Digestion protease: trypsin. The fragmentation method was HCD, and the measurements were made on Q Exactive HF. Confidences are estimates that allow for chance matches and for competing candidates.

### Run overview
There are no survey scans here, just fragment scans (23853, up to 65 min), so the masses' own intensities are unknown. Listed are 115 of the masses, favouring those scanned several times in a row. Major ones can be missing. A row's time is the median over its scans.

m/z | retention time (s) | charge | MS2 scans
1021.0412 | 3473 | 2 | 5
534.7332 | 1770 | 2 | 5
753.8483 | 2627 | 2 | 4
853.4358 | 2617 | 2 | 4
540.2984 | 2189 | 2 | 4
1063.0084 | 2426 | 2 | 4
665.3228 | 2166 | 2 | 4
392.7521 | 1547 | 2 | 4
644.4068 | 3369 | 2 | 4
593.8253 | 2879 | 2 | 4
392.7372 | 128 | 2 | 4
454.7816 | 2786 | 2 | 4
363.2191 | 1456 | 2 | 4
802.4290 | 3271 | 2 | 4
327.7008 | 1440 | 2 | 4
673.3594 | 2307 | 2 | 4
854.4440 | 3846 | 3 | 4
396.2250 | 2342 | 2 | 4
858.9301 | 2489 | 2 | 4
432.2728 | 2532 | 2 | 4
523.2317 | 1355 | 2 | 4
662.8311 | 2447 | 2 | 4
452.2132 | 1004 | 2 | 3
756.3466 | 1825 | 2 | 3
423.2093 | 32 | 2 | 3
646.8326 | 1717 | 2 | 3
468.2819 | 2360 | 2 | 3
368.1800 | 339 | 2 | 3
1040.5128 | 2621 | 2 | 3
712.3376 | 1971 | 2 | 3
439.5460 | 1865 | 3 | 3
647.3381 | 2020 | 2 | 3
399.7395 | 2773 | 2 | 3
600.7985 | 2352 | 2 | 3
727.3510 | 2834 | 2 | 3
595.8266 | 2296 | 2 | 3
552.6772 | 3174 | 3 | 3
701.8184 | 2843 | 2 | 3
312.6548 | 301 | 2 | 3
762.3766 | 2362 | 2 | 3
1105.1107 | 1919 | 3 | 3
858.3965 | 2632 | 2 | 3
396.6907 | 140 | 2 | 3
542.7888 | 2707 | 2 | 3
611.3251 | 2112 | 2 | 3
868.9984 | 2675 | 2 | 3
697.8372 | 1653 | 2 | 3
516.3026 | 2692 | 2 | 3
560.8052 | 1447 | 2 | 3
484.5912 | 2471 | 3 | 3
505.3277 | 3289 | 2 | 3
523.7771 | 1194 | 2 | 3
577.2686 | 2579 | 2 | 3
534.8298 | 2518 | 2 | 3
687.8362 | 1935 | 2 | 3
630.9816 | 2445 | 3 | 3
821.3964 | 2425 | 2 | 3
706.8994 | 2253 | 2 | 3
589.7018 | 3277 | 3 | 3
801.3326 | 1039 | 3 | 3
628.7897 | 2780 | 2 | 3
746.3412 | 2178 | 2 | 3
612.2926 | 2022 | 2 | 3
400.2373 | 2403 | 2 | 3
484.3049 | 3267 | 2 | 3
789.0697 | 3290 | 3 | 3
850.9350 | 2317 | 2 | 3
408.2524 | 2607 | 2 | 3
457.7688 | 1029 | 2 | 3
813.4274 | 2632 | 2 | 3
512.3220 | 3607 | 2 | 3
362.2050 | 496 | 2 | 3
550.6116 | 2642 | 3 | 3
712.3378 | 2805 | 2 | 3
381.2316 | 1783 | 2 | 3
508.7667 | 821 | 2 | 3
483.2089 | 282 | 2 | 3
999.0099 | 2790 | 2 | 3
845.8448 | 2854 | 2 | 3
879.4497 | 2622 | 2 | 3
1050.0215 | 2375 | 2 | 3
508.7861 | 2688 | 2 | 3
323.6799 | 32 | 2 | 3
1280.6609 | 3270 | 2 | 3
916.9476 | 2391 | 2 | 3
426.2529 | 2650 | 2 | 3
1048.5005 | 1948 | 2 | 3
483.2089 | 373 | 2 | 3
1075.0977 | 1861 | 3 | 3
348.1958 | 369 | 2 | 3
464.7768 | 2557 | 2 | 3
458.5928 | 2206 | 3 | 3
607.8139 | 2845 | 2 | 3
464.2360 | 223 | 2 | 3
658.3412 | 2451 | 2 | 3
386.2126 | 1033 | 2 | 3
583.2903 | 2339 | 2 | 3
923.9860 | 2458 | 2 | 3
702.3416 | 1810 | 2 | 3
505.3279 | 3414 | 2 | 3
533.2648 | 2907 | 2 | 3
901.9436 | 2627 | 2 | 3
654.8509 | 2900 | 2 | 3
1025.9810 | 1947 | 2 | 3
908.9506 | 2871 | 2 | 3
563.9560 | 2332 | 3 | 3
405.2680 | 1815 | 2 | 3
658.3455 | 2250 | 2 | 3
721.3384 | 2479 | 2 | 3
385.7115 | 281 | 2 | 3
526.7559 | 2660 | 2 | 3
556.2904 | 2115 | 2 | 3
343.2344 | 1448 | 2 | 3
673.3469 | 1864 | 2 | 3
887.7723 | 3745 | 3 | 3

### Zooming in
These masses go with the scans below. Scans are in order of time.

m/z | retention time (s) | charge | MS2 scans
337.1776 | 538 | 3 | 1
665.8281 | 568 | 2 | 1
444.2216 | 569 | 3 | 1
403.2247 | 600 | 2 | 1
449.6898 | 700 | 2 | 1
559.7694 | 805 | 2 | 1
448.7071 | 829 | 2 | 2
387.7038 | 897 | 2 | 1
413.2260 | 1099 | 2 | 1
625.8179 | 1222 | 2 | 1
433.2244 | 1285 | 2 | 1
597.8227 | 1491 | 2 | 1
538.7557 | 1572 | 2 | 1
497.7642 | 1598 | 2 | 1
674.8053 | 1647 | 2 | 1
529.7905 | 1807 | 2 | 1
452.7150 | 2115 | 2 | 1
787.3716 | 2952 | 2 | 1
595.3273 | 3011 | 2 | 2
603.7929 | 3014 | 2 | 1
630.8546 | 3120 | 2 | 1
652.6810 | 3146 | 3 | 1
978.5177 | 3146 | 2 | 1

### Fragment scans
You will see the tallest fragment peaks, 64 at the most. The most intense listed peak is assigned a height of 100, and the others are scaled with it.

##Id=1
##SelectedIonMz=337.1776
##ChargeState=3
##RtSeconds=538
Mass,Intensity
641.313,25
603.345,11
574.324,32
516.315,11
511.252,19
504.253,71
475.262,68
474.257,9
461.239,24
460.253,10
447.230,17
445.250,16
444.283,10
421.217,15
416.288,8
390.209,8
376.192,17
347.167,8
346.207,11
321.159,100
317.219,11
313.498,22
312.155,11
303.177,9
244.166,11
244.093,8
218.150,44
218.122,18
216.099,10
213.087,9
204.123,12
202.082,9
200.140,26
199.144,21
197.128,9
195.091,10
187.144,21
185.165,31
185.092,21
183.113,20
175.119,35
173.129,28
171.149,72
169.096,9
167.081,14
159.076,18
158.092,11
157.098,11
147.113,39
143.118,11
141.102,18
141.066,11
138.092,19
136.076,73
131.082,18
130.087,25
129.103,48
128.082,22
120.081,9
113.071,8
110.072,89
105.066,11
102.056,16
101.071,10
Identified fragments: nothing assigned
Candidate: unidentified

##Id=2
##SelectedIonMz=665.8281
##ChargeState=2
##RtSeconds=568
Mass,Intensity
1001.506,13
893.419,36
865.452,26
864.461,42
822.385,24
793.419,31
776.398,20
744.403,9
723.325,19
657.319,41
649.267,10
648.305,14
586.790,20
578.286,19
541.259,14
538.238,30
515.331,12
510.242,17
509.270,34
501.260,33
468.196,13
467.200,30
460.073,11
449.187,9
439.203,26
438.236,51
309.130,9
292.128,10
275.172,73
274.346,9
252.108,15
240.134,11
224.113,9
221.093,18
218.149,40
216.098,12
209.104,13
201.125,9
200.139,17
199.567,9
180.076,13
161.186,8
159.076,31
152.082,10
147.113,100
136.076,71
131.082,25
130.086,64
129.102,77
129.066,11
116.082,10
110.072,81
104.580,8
Identified fragments: y1+ at 147.11, y2+ at 218.15, y3+ at 275.17, y4+ at 438.24, y5+ at 509.27, y8+ at 793.42, y9+ at 864.46, y10+ at 1001.51, y10++ at 501.26, y12++ at 586.79, b2+ at 159.08, b3+ at 216.10, b5+ at 467.20, b6+ at 538.24, b8+ at 723.33, b9+ at 822.39, b10+ at 893.42, y1-H2O+ at 129.10, y1-NH3+ at 130.09, y2-H2O+ at 200.14, y2-NH3+ at 201.13, y8-NH3+ at 776.40, y12-NH3++ at 578.29, b5-H2O+ at 449.19, b7-NH3+ at 649.27, a2+ at 131.08, a5+ at 439.20, a6+ at 510.24, prec-NH3++ at 657.32, int(AG) at 129.07, int(HA) at 209.10, int(YG) at 221.09, int(NH-CO) at 224.11, int(NH) at 252.11, int(AYG) at 292.13, int(GNH) at 309.13, immonium H at 110.07, immonium Y at 136.08
Candidate: SAGNHAQGVAYGAK 99%

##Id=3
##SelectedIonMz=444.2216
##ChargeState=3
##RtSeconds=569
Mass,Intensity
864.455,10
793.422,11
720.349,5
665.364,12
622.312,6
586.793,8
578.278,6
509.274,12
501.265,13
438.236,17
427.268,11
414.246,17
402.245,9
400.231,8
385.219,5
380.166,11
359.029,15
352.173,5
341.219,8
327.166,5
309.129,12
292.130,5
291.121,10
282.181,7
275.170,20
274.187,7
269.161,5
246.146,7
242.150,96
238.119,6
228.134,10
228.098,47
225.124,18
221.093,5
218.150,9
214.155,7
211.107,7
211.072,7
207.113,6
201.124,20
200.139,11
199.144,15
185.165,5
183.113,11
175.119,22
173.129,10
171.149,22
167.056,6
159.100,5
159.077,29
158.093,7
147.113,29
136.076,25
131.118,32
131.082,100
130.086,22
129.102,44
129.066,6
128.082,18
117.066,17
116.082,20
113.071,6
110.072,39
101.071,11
The same neutral mass as scan 2, at another charge and at about the same time. Recurring here: that scan's y2+, y3+, y4+, y5+, y8+, y9+, y10++ and y12++.
Identified fragments: y1+ at 147.11, y2+ at 218.15, y3+ at 275.17, y4+ at 438.24, y5+ at 509.27, y7+ at 665.36, y8+ at 793.42, y9+ at 864.46, y10++ at 501.27, y12++ at 586.79, y13++ at 622.31, b2+ at 159.08, y1-H2O+ at 129.10, y1-NH3+ at 130.09, y2-H2O+ at 200.14, y2-NH3+ at 201.12, y4-NH3++ at 211.11, y12-NH3++ at 578.28, a2+ at 131.08, int(GVA) at 228.13, int(AYG) at 292.13, int(GNH) at 309.13, int(AGNH) at 380.17, immonium Q at 101.07, immonium H at 110.07, immonium Y at 136.08
Candidate: SAGNHAQGVAYGAK 99%

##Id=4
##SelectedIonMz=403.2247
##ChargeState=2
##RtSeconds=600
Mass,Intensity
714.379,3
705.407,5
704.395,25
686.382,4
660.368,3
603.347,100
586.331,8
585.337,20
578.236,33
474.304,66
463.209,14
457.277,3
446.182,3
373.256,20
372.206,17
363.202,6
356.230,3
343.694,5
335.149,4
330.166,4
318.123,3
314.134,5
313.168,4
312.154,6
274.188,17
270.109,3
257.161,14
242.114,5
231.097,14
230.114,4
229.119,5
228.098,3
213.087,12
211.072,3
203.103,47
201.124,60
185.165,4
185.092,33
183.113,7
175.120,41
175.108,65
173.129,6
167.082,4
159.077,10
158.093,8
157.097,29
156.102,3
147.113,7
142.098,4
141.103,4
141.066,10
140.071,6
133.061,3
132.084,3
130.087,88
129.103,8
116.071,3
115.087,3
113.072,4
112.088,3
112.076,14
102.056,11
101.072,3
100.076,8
Identified fragments: y1+ at 175.12, y2+ at 274.19, y3+ at 373.26, y4+ at 474.30, y5+ at 603.35, y6+ at 704.40, b2+ at 203.10, y1-NH3+ at 158.09, y2-NH3+ at 257.16, y3-NH3+ at 356.23, y4-NH3+ at 457.28, y5-H2O+ at 585.34, y6-H2O+ at 686.38, y6-H2O++ at 343.69, b2-H2O+ at 185.09, b3-H2O+ at 314.13, a2+ at 175.11, int(TV-CO) at 173.13, int(TV-H2O) at 183.11, int(TV) at 201.12, int(TE-H2O) at 213.09, int(TE) at 231.10, int(ETV-H2O) at 312.15, int(ETV) at 330.17, immonium E at 102.06, immonium R-NH3 at 112.09
Candidate: TTETVVR 99%

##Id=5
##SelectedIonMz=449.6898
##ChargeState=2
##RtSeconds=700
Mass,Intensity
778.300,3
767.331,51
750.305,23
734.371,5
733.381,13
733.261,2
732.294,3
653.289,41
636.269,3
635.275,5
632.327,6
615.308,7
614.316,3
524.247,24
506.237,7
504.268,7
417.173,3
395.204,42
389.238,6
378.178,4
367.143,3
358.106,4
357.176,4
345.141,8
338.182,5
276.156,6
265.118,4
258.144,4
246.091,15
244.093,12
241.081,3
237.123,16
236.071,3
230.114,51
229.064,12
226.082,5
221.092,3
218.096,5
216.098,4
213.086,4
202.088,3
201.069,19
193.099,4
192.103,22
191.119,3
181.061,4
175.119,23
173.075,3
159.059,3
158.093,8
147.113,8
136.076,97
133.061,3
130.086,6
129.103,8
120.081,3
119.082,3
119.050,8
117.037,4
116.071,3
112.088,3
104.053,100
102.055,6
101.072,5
Identified fragments: y1+ at 175.12, y2+ at 338.18, y3+ at 395.20, y4+ at 524.25, y5+ at 653.29, y6+ at 767.33, b2+ at 246.09, y1-NH3+ at 158.09, y3-NH3+ at 378.18, y4-H2O+ at 506.24, y5-H2O+ at 635.28, y5-NH3+ at 636.27, y6-NH3+ at 750.31, b2-NH3+ at 229.06, b3-NH3+ at 358.11, a2+ at 218.10, int(GY-CO) at 193.10, int(NE-CO) at 216.10, int(GY) at 221.09, int(NE-H2O) at 226.08, int(NE) at 244.09, immonium E at 102.06, immonium M at 104.05, immonium R-NH3 at 112.09, immonium Y at 136.08
Candidate: MNEEGYR 99%

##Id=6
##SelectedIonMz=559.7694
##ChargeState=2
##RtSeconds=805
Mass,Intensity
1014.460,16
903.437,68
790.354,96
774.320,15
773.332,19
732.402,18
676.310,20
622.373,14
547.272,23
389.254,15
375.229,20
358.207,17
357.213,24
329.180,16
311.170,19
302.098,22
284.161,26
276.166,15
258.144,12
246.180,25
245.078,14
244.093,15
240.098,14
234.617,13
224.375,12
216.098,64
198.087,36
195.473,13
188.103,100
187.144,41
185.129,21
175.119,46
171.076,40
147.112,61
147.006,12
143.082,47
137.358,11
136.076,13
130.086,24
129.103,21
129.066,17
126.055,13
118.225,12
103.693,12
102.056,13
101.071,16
Identified fragments: y1+ at 147.11, y2+ at 246.18, y5+ at 547.27, y6+ at 676.31, y7+ at 790.35, y8+ at 903.44, b2+ at 216.10, b3+ at 329.18, y1-H2O+ at 129.10, y1-NH3+ at 130.09, y3-H2O+ at 357.21, y7-NH3+ at 773.33, b2-H2O+ at 198.09, b3-H2O+ at 311.17, a2+ at 188.10, int(NE) at 244.09, int(DE) at 245.08, int(EGD) at 302.10, immonium E at 102.06
Candidate: NTLNEGDEVK 99%

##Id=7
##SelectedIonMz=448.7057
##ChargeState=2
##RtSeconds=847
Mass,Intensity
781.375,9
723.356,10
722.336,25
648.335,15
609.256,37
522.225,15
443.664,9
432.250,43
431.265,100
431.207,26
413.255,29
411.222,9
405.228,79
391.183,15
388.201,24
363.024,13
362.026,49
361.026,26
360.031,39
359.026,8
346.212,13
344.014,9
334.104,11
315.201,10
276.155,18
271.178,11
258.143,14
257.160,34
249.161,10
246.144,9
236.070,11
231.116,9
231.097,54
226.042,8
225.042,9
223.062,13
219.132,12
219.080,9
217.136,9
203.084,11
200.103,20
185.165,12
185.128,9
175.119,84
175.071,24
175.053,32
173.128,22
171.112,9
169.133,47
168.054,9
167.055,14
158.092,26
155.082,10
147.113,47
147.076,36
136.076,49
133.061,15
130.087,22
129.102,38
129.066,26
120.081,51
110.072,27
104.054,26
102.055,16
Identified fragments: y1+ at 147.11, y2+ at 276.16, y3+ at 391.18, y4+ at 522.23, y5+ at 609.26, y6+ at 722.34, b2+ at 175.07, y1-H2O+ at 129.10, y1-NH3+ at 130.09, y2-H2O+ at 258.14, a2+ at 147.08, immonium E at 102.06, immonium M at 104.05
Candidate: SSLSMDEK 99%

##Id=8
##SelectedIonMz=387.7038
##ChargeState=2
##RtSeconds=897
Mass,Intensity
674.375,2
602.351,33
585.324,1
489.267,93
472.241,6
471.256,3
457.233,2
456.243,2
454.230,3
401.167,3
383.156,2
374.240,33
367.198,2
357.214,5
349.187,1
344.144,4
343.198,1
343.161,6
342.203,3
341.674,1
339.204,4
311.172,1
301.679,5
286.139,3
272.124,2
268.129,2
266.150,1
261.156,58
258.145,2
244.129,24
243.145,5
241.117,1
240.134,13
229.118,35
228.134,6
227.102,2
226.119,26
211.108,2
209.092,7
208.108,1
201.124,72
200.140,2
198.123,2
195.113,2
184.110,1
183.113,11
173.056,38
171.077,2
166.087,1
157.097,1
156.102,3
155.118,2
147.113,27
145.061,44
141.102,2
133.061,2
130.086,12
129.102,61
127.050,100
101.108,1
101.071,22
Identified fragments: y1+ at 147.11, y2+ at 261.16, y3+ at 374.24, y4+ at 489.27, y5+ at 602.35, y5++ at 301.68, b2+ at 173.06, b3+ at 286.14, b4+ at 401.17, y1-H2O+ at 129.10, y1-NH3+ at 130.09, y2-H2O+ at 243.15, y2-NH3+ at 244.13, y3-NH3+ at 357.21, y4-H2O+ at 471.26, y4-NH3+ at 472.24, y5-NH3+ at 585.32, b3-H2O+ at 268.13, b4-H2O+ at 383.16, a2+ at 145.06, a3+ at 258.15, int(LN-CO) at 200.14, int(DI-CO) at 201.12, int(LN) at 228.13, int(DI) at 229.12, int(IDL) at 342.20, int(DLN) at 343.16, int(DID) at 344.14, int(IDLN) at 456.24, immonium K at 101.11
Candidate: GDIDLNK 99%

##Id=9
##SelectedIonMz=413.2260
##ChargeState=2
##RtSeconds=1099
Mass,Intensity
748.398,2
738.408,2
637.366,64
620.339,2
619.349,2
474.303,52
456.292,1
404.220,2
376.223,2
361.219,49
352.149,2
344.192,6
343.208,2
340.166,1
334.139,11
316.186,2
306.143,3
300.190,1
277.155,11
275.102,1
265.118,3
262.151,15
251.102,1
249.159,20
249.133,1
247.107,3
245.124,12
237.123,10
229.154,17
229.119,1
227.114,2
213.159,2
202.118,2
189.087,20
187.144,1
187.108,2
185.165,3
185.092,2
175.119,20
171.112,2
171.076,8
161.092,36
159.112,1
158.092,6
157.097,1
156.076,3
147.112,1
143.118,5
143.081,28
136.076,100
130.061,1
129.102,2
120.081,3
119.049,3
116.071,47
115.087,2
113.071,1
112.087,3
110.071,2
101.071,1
Identified fragments: y1+ at 175.12, y2+ at 262.15, y3+ at 361.22, y4+ at 474.30, y5+ at 637.37, y6+ at 738.41, b2+ at 189.09, b3+ at 352.15, y1-NH3+ at 158.09, y2-NH3+ at 245.12, y3-H2O+ at 343.21, y3-NH3+ at 344.19, y4-H2O+ at 456.29, y5-H2O+ at 619.35, y5-NH3+ at 620.34, b2-H2O+ at 171.08, b3-H2O+ at 334.14, a2+ at 161.09, prec-H2O++ at 404.22, int(VS-CO) at 159.11, int(LV-CO) at 185.17, int(VS) at 187.11, int(LV) at 213.16, int(TY-CO) at 237.12, int(TY-H2O) at 247.11, int(YL-CO) at 249.16, int(TY) at 265.12, int(YL) at 277.16, int(LVS) at 300.19, int(YLV) at 376.22, immonium R-NH3 at 112.09, immonium Y at 136.08
Candidate: STYLVSR 99%

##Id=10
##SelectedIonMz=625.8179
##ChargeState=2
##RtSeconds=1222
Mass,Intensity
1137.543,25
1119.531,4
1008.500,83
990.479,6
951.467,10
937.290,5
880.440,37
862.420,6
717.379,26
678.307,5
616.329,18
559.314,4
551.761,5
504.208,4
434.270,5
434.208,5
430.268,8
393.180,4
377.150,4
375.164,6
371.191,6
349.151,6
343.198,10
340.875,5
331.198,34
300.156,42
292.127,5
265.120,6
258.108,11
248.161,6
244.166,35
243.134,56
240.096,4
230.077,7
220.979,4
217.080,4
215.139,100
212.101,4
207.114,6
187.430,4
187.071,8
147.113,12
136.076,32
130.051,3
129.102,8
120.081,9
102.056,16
Identified fragments: y1+ at 147.11, y2+ at 244.17, y3+ at 331.20, y4+ at 430.27, y5+ at 559.31, y6+ at 616.33, y7+ at 717.38, y8+ at 880.44, y10+ at 1008.50, y11+ at 1137.54, b2+ at 243.13, b3+ at 300.16, b4+ at 371.19, y1-H2O+ at 129.10, y10-H2O+ at 990.48, y11-H2O+ at 1119.53, a2+ at 215.14, a4+ at 343.20, int(EG) at 187.07, int(EGA-H2O) at 240.10, int(EGA) at 258.11, int(YT) at 265.12, int(GAY) at 292.13, immonium E at 102.06, immonium Y at 136.08
Candidate: IEGAYTGEVSPK 99%

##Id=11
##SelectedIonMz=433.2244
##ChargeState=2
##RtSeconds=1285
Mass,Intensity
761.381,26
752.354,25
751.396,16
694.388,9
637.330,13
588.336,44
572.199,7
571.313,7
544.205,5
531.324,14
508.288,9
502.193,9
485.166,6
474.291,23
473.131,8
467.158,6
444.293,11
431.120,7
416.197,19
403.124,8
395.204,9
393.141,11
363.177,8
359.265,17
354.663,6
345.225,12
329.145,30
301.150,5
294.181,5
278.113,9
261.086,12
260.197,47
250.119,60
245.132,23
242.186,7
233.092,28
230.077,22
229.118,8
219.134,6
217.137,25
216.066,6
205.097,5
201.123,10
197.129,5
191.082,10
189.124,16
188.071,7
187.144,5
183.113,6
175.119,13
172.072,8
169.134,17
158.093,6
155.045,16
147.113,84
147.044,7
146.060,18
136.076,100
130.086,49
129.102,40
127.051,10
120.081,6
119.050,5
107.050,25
Identified fragments: y1+ at 147.11, y2+ at 260.20, y3+ at 359.27, y4+ at 474.29, y5+ at 588.34, y6+ at 751.40, b2+ at 278.11, y1-H2O+ at 129.10, y1-NH3+ at 130.09, y2-H2O+ at 242.19, y5-NH3+ at 571.31, b2-NH3+ at 261.09, a2+ at 250.12, int(ND) at 230.08, int(NDV) at 329.15, int(YND) at 393.14, immonium Y at 136.08
Candidate: NYNDVLK 99%

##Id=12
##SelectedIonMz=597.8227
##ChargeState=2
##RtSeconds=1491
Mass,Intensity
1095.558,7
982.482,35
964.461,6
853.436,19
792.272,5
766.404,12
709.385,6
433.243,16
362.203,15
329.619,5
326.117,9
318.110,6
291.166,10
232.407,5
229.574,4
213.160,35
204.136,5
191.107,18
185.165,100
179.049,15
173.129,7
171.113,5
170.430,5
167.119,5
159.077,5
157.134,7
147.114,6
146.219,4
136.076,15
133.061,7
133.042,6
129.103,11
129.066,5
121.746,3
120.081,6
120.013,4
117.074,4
Identified fragments: y1+ at 147.11, y2+ at 204.14, y3+ at 291.17, y4+ at 362.20, y5+ at 433.24, y7+ at 709.39, y8+ at 766.40, y9+ at 853.44, y10+ at 982.48, y11+ at 1095.56, b2+ at 213.16, y1-H2O+ at 129.10, y10-H2O+ at 964.46, a2+ at 185.17, int(AS) at 159.08, int(GL) at 171.11, immonium Y at 136.08
Candidate: VIESGLYAASGK 99%

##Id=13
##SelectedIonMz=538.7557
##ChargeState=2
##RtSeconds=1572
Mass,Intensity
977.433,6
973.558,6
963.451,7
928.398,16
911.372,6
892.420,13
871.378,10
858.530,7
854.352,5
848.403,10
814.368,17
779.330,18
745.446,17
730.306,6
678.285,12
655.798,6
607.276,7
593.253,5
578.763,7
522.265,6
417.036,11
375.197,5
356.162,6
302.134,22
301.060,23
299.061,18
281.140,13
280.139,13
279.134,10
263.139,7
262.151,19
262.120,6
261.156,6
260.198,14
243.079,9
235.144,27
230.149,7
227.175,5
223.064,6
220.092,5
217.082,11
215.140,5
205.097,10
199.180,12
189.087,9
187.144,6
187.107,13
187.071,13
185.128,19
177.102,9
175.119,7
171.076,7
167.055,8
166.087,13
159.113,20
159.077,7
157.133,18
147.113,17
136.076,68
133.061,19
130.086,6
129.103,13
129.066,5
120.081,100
Identified fragments: y1+ at 147.11, y2+ at 261.16, y3+ at 375.20, y4+ at 522.27, y6+ at 814.37, y7+ at 977.43, b2+ at 263.14, y1-H2O+ at 129.10, y1-NH3+ at 130.09, a2+ at 235.14, immonium F at 120.08, immonium Y at 136.08
Candidate: VYYEFNNK 99%

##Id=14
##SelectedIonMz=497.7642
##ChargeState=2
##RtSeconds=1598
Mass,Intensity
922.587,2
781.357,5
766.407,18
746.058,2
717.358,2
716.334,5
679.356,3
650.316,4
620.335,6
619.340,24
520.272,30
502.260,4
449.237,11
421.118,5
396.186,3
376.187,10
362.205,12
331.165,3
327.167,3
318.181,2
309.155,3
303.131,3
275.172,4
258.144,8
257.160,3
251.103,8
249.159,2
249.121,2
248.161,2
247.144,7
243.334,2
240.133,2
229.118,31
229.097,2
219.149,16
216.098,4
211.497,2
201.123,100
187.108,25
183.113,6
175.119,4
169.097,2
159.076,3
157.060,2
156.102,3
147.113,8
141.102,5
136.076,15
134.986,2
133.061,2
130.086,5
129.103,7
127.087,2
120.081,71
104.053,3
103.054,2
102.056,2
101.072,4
Identified fragments: y1+ at 147.11, y2+ at 275.17, y3+ at 362.21, y4+ at 449.24, y5+ at 520.27, y6+ at 619.34, y7+ at 766.41, b2+ at 229.12, b3+ at 376.19, y1-H2O+ at 129.10, y1-NH3+ at 130.09, y2-H2O+ at 257.16, y2-NH3+ at 258.14, y5-H2O+ at 502.26, a2+ at 201.12, int(AS) at 159.08, int(SQ) at 216.10, int(FV-CO) at 219.15, int(FV) at 247.14, int(SSQ) at 303.13, int(FVA) at 318.18, immonium Q at 101.07, immonium F at 120.08
Candidate: DLFVASSQK 99%

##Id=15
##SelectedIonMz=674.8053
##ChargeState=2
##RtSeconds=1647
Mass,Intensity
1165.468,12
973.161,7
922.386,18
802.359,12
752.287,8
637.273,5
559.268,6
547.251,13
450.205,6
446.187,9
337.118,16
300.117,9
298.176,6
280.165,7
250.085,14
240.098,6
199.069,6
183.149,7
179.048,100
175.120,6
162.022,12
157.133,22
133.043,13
Identified fragments: y1+ at 179.05, y2+ at 250.09, y3+ at 337.12, y4+ at 450.21, y5+ at 547.25, b4+ at 446.19, b5+ at 559.27, b7+ at 802.36, b3-H2O+ at 300.12, int(PIS-H2O) at 280.17, int(PIS) at 298.18, immonium C(cam) at 133.04
Candidate: TSEQLDQPISAC(cam) 99%

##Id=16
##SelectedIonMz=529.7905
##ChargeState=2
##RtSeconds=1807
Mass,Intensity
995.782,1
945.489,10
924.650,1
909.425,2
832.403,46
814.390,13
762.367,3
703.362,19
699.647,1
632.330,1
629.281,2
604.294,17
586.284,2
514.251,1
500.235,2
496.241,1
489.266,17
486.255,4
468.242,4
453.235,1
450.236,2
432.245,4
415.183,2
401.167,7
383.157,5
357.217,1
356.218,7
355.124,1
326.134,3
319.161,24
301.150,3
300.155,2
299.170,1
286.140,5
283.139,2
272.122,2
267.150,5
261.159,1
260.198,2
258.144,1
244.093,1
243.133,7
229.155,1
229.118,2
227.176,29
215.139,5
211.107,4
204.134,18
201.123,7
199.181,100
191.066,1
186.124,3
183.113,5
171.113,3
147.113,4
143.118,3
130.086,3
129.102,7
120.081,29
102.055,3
Identified fragments: y1+ at 147.11, y2+ at 204.13, y3+ at 319.16, y4+ at 432.25, y5+ at 489.27, y6+ at 604.29, y7+ at 703.36, y8+ at 832.40, y9+ at 945.49, b2+ at 227.18, b3+ at 356.22, y1-H2O+ at 129.10, y1-NH3+ at 130.09, y2-H2O+ at 186.12, y3-H2O+ at 301.15, y6-H2O+ at 586.28, y8-H2O+ at 814.39, a2+ at 199.18, int(GI-CO) at 143.12, int(GI) at 171.11, int(EV-CO) at 201.12, int(EV-H2O) at 211.11, int(IE-CO) at 215.14, int(EV) at 229.12, int(IE) at 243.13, int(VDG) at 272.12, int(DGI) at 286.14, int(EVDG) at 401.17, immonium E at 102.06
Candidate: IIEVDGIDGK 99%

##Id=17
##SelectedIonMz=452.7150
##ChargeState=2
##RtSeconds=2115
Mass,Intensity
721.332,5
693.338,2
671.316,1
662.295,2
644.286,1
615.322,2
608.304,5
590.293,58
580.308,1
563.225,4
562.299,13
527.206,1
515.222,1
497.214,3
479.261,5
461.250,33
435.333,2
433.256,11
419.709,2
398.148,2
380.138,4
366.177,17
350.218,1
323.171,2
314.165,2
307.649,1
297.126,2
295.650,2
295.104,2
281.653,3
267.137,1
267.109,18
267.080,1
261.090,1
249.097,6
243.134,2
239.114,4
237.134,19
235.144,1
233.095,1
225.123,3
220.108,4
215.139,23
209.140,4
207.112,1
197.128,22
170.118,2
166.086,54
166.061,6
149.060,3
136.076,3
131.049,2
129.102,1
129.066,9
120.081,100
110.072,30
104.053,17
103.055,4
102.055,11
Identified fragments: y1+ at 166.09, y2+ at 297.13, y4+ at 563.23, y5+ at 662.30, b2+ at 243.13, b4+ at 479.26, b5+ at 608.30, y5-H2O+ at 644.29, b2-H2O+ at 225.12, b4-H2O+ at 461.25, b5-H2O+ at 590.29, b5-H2O++ at 295.65, b6-H2O+ at 721.33, a1+ at 102.06, a2+ at 215.14, a5+ at 580.31, int(VH-CO) at 209.14, int(EM-CO) at 233.10, int(VH) at 237.13, int(HE-CO) at 239.11, int(HE-H2O) at 249.10, int(EM) at 261.09, int(HE) at 267.11, int(IVH) at 350.22, int(VHE) at 366.18, int(HEM-H2O) at 380.14, int(HEM) at 398.15, int(VHEM) at 497.21, immonium M at 104.05, immonium H at 110.07, immonium F at 120.08
Candidate: EIVHEMF 95%

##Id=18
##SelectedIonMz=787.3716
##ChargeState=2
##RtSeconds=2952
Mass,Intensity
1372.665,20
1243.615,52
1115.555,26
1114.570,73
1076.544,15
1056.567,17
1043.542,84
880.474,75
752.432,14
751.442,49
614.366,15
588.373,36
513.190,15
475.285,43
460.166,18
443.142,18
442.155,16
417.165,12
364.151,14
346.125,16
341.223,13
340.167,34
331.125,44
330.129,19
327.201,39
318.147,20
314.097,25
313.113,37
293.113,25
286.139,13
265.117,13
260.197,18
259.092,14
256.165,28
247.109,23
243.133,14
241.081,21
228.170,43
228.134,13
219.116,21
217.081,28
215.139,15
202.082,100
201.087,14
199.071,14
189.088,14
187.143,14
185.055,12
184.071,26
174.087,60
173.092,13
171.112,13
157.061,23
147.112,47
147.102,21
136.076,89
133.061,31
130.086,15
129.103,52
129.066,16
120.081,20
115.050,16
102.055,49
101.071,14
Identified fragments: y1+ at 147.11, y2+ at 260.20, y4+ at 475.29, y5+ at 588.37, y6+ at 751.44, y7+ at 880.47, y8+ at 1043.54, y9+ at 1114.57, y10+ at 1243.62, y11+ at 1372.67, b2+ at 202.08, b3+ at 331.13, b4+ at 460.17, y1-H2O+ at 129.10, y1-NH3+ at 130.09, b2-H2O+ at 184.07, b2-NH3+ at 185.06, b3-H2O+ at 313.11, b3-NH3+ at 314.10, b4-H2O+ at 442.16, b4-NH3+ at 443.14, b5-H2O+ at 513.19, a2+ at 174.09, int(EA-CO) at 173.09, int(TL-CO) at 187.14, int(SE-CO) at 189.09, int(SE-H2O) at 199.07, int(EA) at 201.09, int(TL) at 215.14, int(SE) at 217.08, int(LN) at 228.13, int(EE-H2O) at 241.08, int(EE) at 259.09, int(YE-CO) at 265.12, int(YE) at 293.11, int(EEA) at 330.13, int(SEE) at 346.13, int(EAY) at 364.15, immonium E at 102.06, immonium Y at 136.08
Candidate: NSEEAYEYLNTLK 99%

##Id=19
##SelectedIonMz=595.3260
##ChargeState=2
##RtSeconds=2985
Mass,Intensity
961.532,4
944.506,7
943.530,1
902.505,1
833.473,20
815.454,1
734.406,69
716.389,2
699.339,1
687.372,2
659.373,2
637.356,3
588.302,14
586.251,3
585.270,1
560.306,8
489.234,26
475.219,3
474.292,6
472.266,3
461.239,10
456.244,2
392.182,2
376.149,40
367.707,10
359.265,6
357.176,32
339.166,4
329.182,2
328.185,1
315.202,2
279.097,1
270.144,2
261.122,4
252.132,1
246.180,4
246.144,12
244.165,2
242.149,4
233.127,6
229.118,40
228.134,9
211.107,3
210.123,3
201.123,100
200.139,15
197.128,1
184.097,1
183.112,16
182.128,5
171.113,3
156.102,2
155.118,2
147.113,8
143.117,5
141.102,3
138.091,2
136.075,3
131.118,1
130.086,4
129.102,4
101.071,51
Identified fragments: y1+ at 147.11, y2+ at 246.18, y3+ at 359.27, y4+ at 474.29, y5+ at 637.36, y6+ at 734.41, y6++ at 367.71, y7+ at 833.47, y8+ at 961.53, b2+ at 229.12, b3+ at 357.18, b4+ at 456.24, y1-H2O+ at 129.10, y1-NH3+ at 130.09, y6-H2O+ at 716.39, y8-H2O+ at 943.53, y8-NH3+ at 944.51, y8-H2O++ at 472.27, b2-H2O+ at 211.11, b3-H2O+ at 339.17, b6-NH3+ at 699.34, a2+ at 201.12, a3+ at 329.18, int(VP) at 197.13, int(QV-CO) at 200.14, int(QV) at 228.13, int(PY-CO) at 233.13, int(LQ) at 242.15, int(PY) at 261.12, int(YD) at 279.10, int(DLV) at 328.19, int(PYD) at 376.15, int(YDL) at 392.18, int(VPYD) at 475.22, int(PYDL) at 489.23, int(PYDLV) at 588.30, immonium Q at 101.07, immonium Y at 136.08
Candidate: DLQVPYDLVK 99%

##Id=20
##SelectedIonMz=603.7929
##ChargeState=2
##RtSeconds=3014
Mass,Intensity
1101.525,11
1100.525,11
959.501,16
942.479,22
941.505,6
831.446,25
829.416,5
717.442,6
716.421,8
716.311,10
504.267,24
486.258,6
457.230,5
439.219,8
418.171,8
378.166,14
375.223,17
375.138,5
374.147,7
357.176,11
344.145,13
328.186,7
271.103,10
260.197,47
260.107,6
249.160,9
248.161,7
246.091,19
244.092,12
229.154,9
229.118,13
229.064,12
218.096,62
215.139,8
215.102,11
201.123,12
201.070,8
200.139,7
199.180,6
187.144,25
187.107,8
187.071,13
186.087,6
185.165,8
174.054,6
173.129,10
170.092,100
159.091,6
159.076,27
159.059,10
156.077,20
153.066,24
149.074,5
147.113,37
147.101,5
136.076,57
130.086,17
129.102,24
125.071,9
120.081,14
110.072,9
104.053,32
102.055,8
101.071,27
Identified fragments: y1+ at 156.08, y2+ at 271.10, y3+ at 418.17, y7+ at 829.42, b2+ at 215.10, b3+ at 378.17, a2+ at 187.11, immonium Q at 101.07, immonium H at 110.07, immonium F at 120.08, immonium Y at 136.08
Candidate: VDYLIGQFDH 60%

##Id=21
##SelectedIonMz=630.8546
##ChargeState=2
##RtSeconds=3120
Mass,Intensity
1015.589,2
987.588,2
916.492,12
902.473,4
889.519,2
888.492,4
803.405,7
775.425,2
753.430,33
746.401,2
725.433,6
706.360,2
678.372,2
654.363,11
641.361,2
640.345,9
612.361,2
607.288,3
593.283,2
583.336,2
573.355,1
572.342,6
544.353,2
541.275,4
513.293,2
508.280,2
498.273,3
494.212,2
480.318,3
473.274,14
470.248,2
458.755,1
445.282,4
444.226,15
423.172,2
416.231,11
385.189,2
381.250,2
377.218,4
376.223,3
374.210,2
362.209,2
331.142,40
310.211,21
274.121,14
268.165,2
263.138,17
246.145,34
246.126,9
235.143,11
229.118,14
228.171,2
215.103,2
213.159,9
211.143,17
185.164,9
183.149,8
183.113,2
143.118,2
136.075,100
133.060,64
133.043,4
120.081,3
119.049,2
Identified fragments: y1+ at 133.06, y2+ at 246.15, y4+ at 508.28, y9+ at 987.59, b2+ at 274.12, b3+ at 331.14, b4+ at 444.23, b5+ at 541.28, b6+ at 654.36, b7+ at 753.43, b8+ at 916.49, y2-NH3+ at 229.12, a1+ at 133.04, a2+ at 246.13, a4+ at 416.23, a7+ at 725.43, int(IP-CO) at 183.15, int(LV-CO) at 185.16, int(IP) at 211.14, int(LV) at 213.16, int(VY-CO) at 235.14, int(VY) at 263.14, int(GIP) at 268.17, int(PLV) at 310.21, int(VYV) at 362.21, int(LVY) at 376.22, int(LGIP) at 381.25, int(PLVY) at 473.27, int(PLVYV) at 572.34, immonium Y at 136.08
Candidate: C(cam)LGIPLVYVLN 99%

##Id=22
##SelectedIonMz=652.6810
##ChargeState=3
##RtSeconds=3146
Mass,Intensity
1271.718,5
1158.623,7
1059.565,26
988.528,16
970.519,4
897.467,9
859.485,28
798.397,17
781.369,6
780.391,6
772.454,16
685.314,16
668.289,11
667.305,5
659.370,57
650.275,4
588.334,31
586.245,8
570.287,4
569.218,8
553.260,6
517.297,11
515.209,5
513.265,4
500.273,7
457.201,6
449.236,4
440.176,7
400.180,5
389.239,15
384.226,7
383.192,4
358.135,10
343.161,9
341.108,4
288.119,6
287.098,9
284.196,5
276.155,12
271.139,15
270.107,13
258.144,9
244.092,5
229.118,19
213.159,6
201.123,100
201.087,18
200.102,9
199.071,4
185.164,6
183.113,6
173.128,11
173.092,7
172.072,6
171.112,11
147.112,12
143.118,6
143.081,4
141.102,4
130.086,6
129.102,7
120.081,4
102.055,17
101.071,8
Identified fragments: y1+ at 147.11, y2+ at 276.16, y3+ at 389.24, y4+ at 517.30, y5+ at 588.33, y6+ at 659.37, y7+ at 772.45, y8+ at 859.49, y9+ at 988.53, y10+ at 1059.57, y11+ at 1158.62, y12+ at 1271.72, b2+ at 229.12, b3+ at 343.16, b4+ at 400.18, b5+ at 515.21, b6+ at 586.25, b7+ at 685.31, b8+ at 798.40, b9+ at 897.47, y1-H2O+ at 129.10, y1-NH3+ at 130.09, y2-H2O+ at 258.14, y4-NH3+ at 500.27, y9-H2O+ at 970.52, b6-NH3+ at 569.22, b7-H2O+ at 667.31, b7-NH3+ at 668.29, b8-H2O+ at 780.39, b8-NH3+ at 781.37, a2+ at 201.12, int(AA) at 143.08, int(AV-CO) at 143.12, int(AV) at 171.11, int(NG) at 172.07, int(AE-CO) at 173.09, int(VL-CO) at 185.16, int(AQ) at 200.10, int(AE) at 201.09, int(VL) at 213.16, int(GDA) at 244.09, int(AES-H2O) at 270.11, int(AAQ) at 271.14, int(AVL) at 284.20, int(NGD) at 287.10, int(AES) at 288.12, int(NGDA) at 358.14, int(IAAQ) at 384.23, immonium Q at 101.07, immonium E at 102.06
Candidate: DLNGDAVLVAESIAAQIEK 99%

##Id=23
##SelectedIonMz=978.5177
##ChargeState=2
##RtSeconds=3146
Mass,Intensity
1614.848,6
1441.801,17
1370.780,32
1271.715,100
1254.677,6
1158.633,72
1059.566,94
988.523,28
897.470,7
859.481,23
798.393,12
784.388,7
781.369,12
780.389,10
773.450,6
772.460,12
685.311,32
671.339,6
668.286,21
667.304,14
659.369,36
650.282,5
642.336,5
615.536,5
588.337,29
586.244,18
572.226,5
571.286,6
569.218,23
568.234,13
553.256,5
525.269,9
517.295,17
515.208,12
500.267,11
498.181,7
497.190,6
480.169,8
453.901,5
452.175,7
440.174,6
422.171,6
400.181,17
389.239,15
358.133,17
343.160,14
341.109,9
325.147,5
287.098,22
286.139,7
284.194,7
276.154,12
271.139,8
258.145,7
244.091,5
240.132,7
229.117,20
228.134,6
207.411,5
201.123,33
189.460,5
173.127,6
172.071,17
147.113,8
Same neutral mass as scan 22, in a different charge state and at about the same time. The peaks in common include that scan's y5+, y6+, y7+, y8+, y9+, y10+, y11+ and y12+.
Identified fragments: y1+ at 147.11, y2+ at 276.15, y3+ at 389.24, y4+ at 517.30, y5+ at 588.34, y6+ at 659.37, y7+ at 772.46, y8+ at 859.48, y9+ at 988.52, y10+ at 1059.57, y11+ at 1158.63, y12+ at 1271.72, y13+ at 1370.78, y14+ at 1441.80, b2+ at 229.12, b3+ at 343.16, b4+ at 400.18, b5+ at 515.21, b6+ at 586.24, b7+ at 685.31, b8+ at 798.39, b9+ at 897.47, y2-H2O+ at 258.15, y4-NH3+ at 500.27, y6-NH3+ at 642.34, y12-NH3+ at 1254.68, b3-H2O+ at 325.15, b5-H2O+ at 497.19, b5-NH3+ at 498.18, b6-H2O+ at 568.23, b6-NH3+ at 569.22, b7-H2O+ at 667.30, b7-NH3+ at 668.29, b8-H2O+ at 780.39, b8-NH3+ at 781.37, a2+ at 201.12, int(NG) at 172.07, int(LN) at 228.13, int(GDA) at 244.09, int(AAQ) at 271.14, int(AVL) at 284.19, int(DAV) at 286.14, int(NGD) at 287.10, int(NGDA) at 358.13
Candidate: DLNGDAVLVAESIAAQIEK 99%

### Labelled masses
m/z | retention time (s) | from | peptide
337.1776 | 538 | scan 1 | unknown
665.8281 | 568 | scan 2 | SAGNHAQGVAYGAK
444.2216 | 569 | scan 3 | SAGNHAQGVAYGAK
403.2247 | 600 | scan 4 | TTETVVR
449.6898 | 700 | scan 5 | MNEEGYR
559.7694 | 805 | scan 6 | NTLNEGDEVK
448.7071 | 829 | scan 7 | SSLSMDEK
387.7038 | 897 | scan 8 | GDIDLNK
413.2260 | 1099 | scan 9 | STYLVSR
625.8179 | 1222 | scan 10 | IEGAYTGEVSPK
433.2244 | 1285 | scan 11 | NYNDVLK
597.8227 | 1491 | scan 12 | VIESGLYAASGK
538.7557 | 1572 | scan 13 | VYYEFNNK
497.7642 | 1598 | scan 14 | DLFVASSQK
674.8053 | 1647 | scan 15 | TSEQLDQPISAC(cam)
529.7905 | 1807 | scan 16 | IIEVDGIDGK
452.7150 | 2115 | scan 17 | EIVHEMF
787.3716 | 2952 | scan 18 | NSEEAYEYLNTLK
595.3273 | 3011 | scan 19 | DLQVPYDLVK
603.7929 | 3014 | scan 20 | VDYLIGQFDH (uncertain)
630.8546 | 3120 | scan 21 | C(cam)LGIPLVYVLN
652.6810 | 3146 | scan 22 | DLNGDAVLVAESIAAQIEK
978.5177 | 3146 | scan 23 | DLNGDAVLVAESIAAQIEK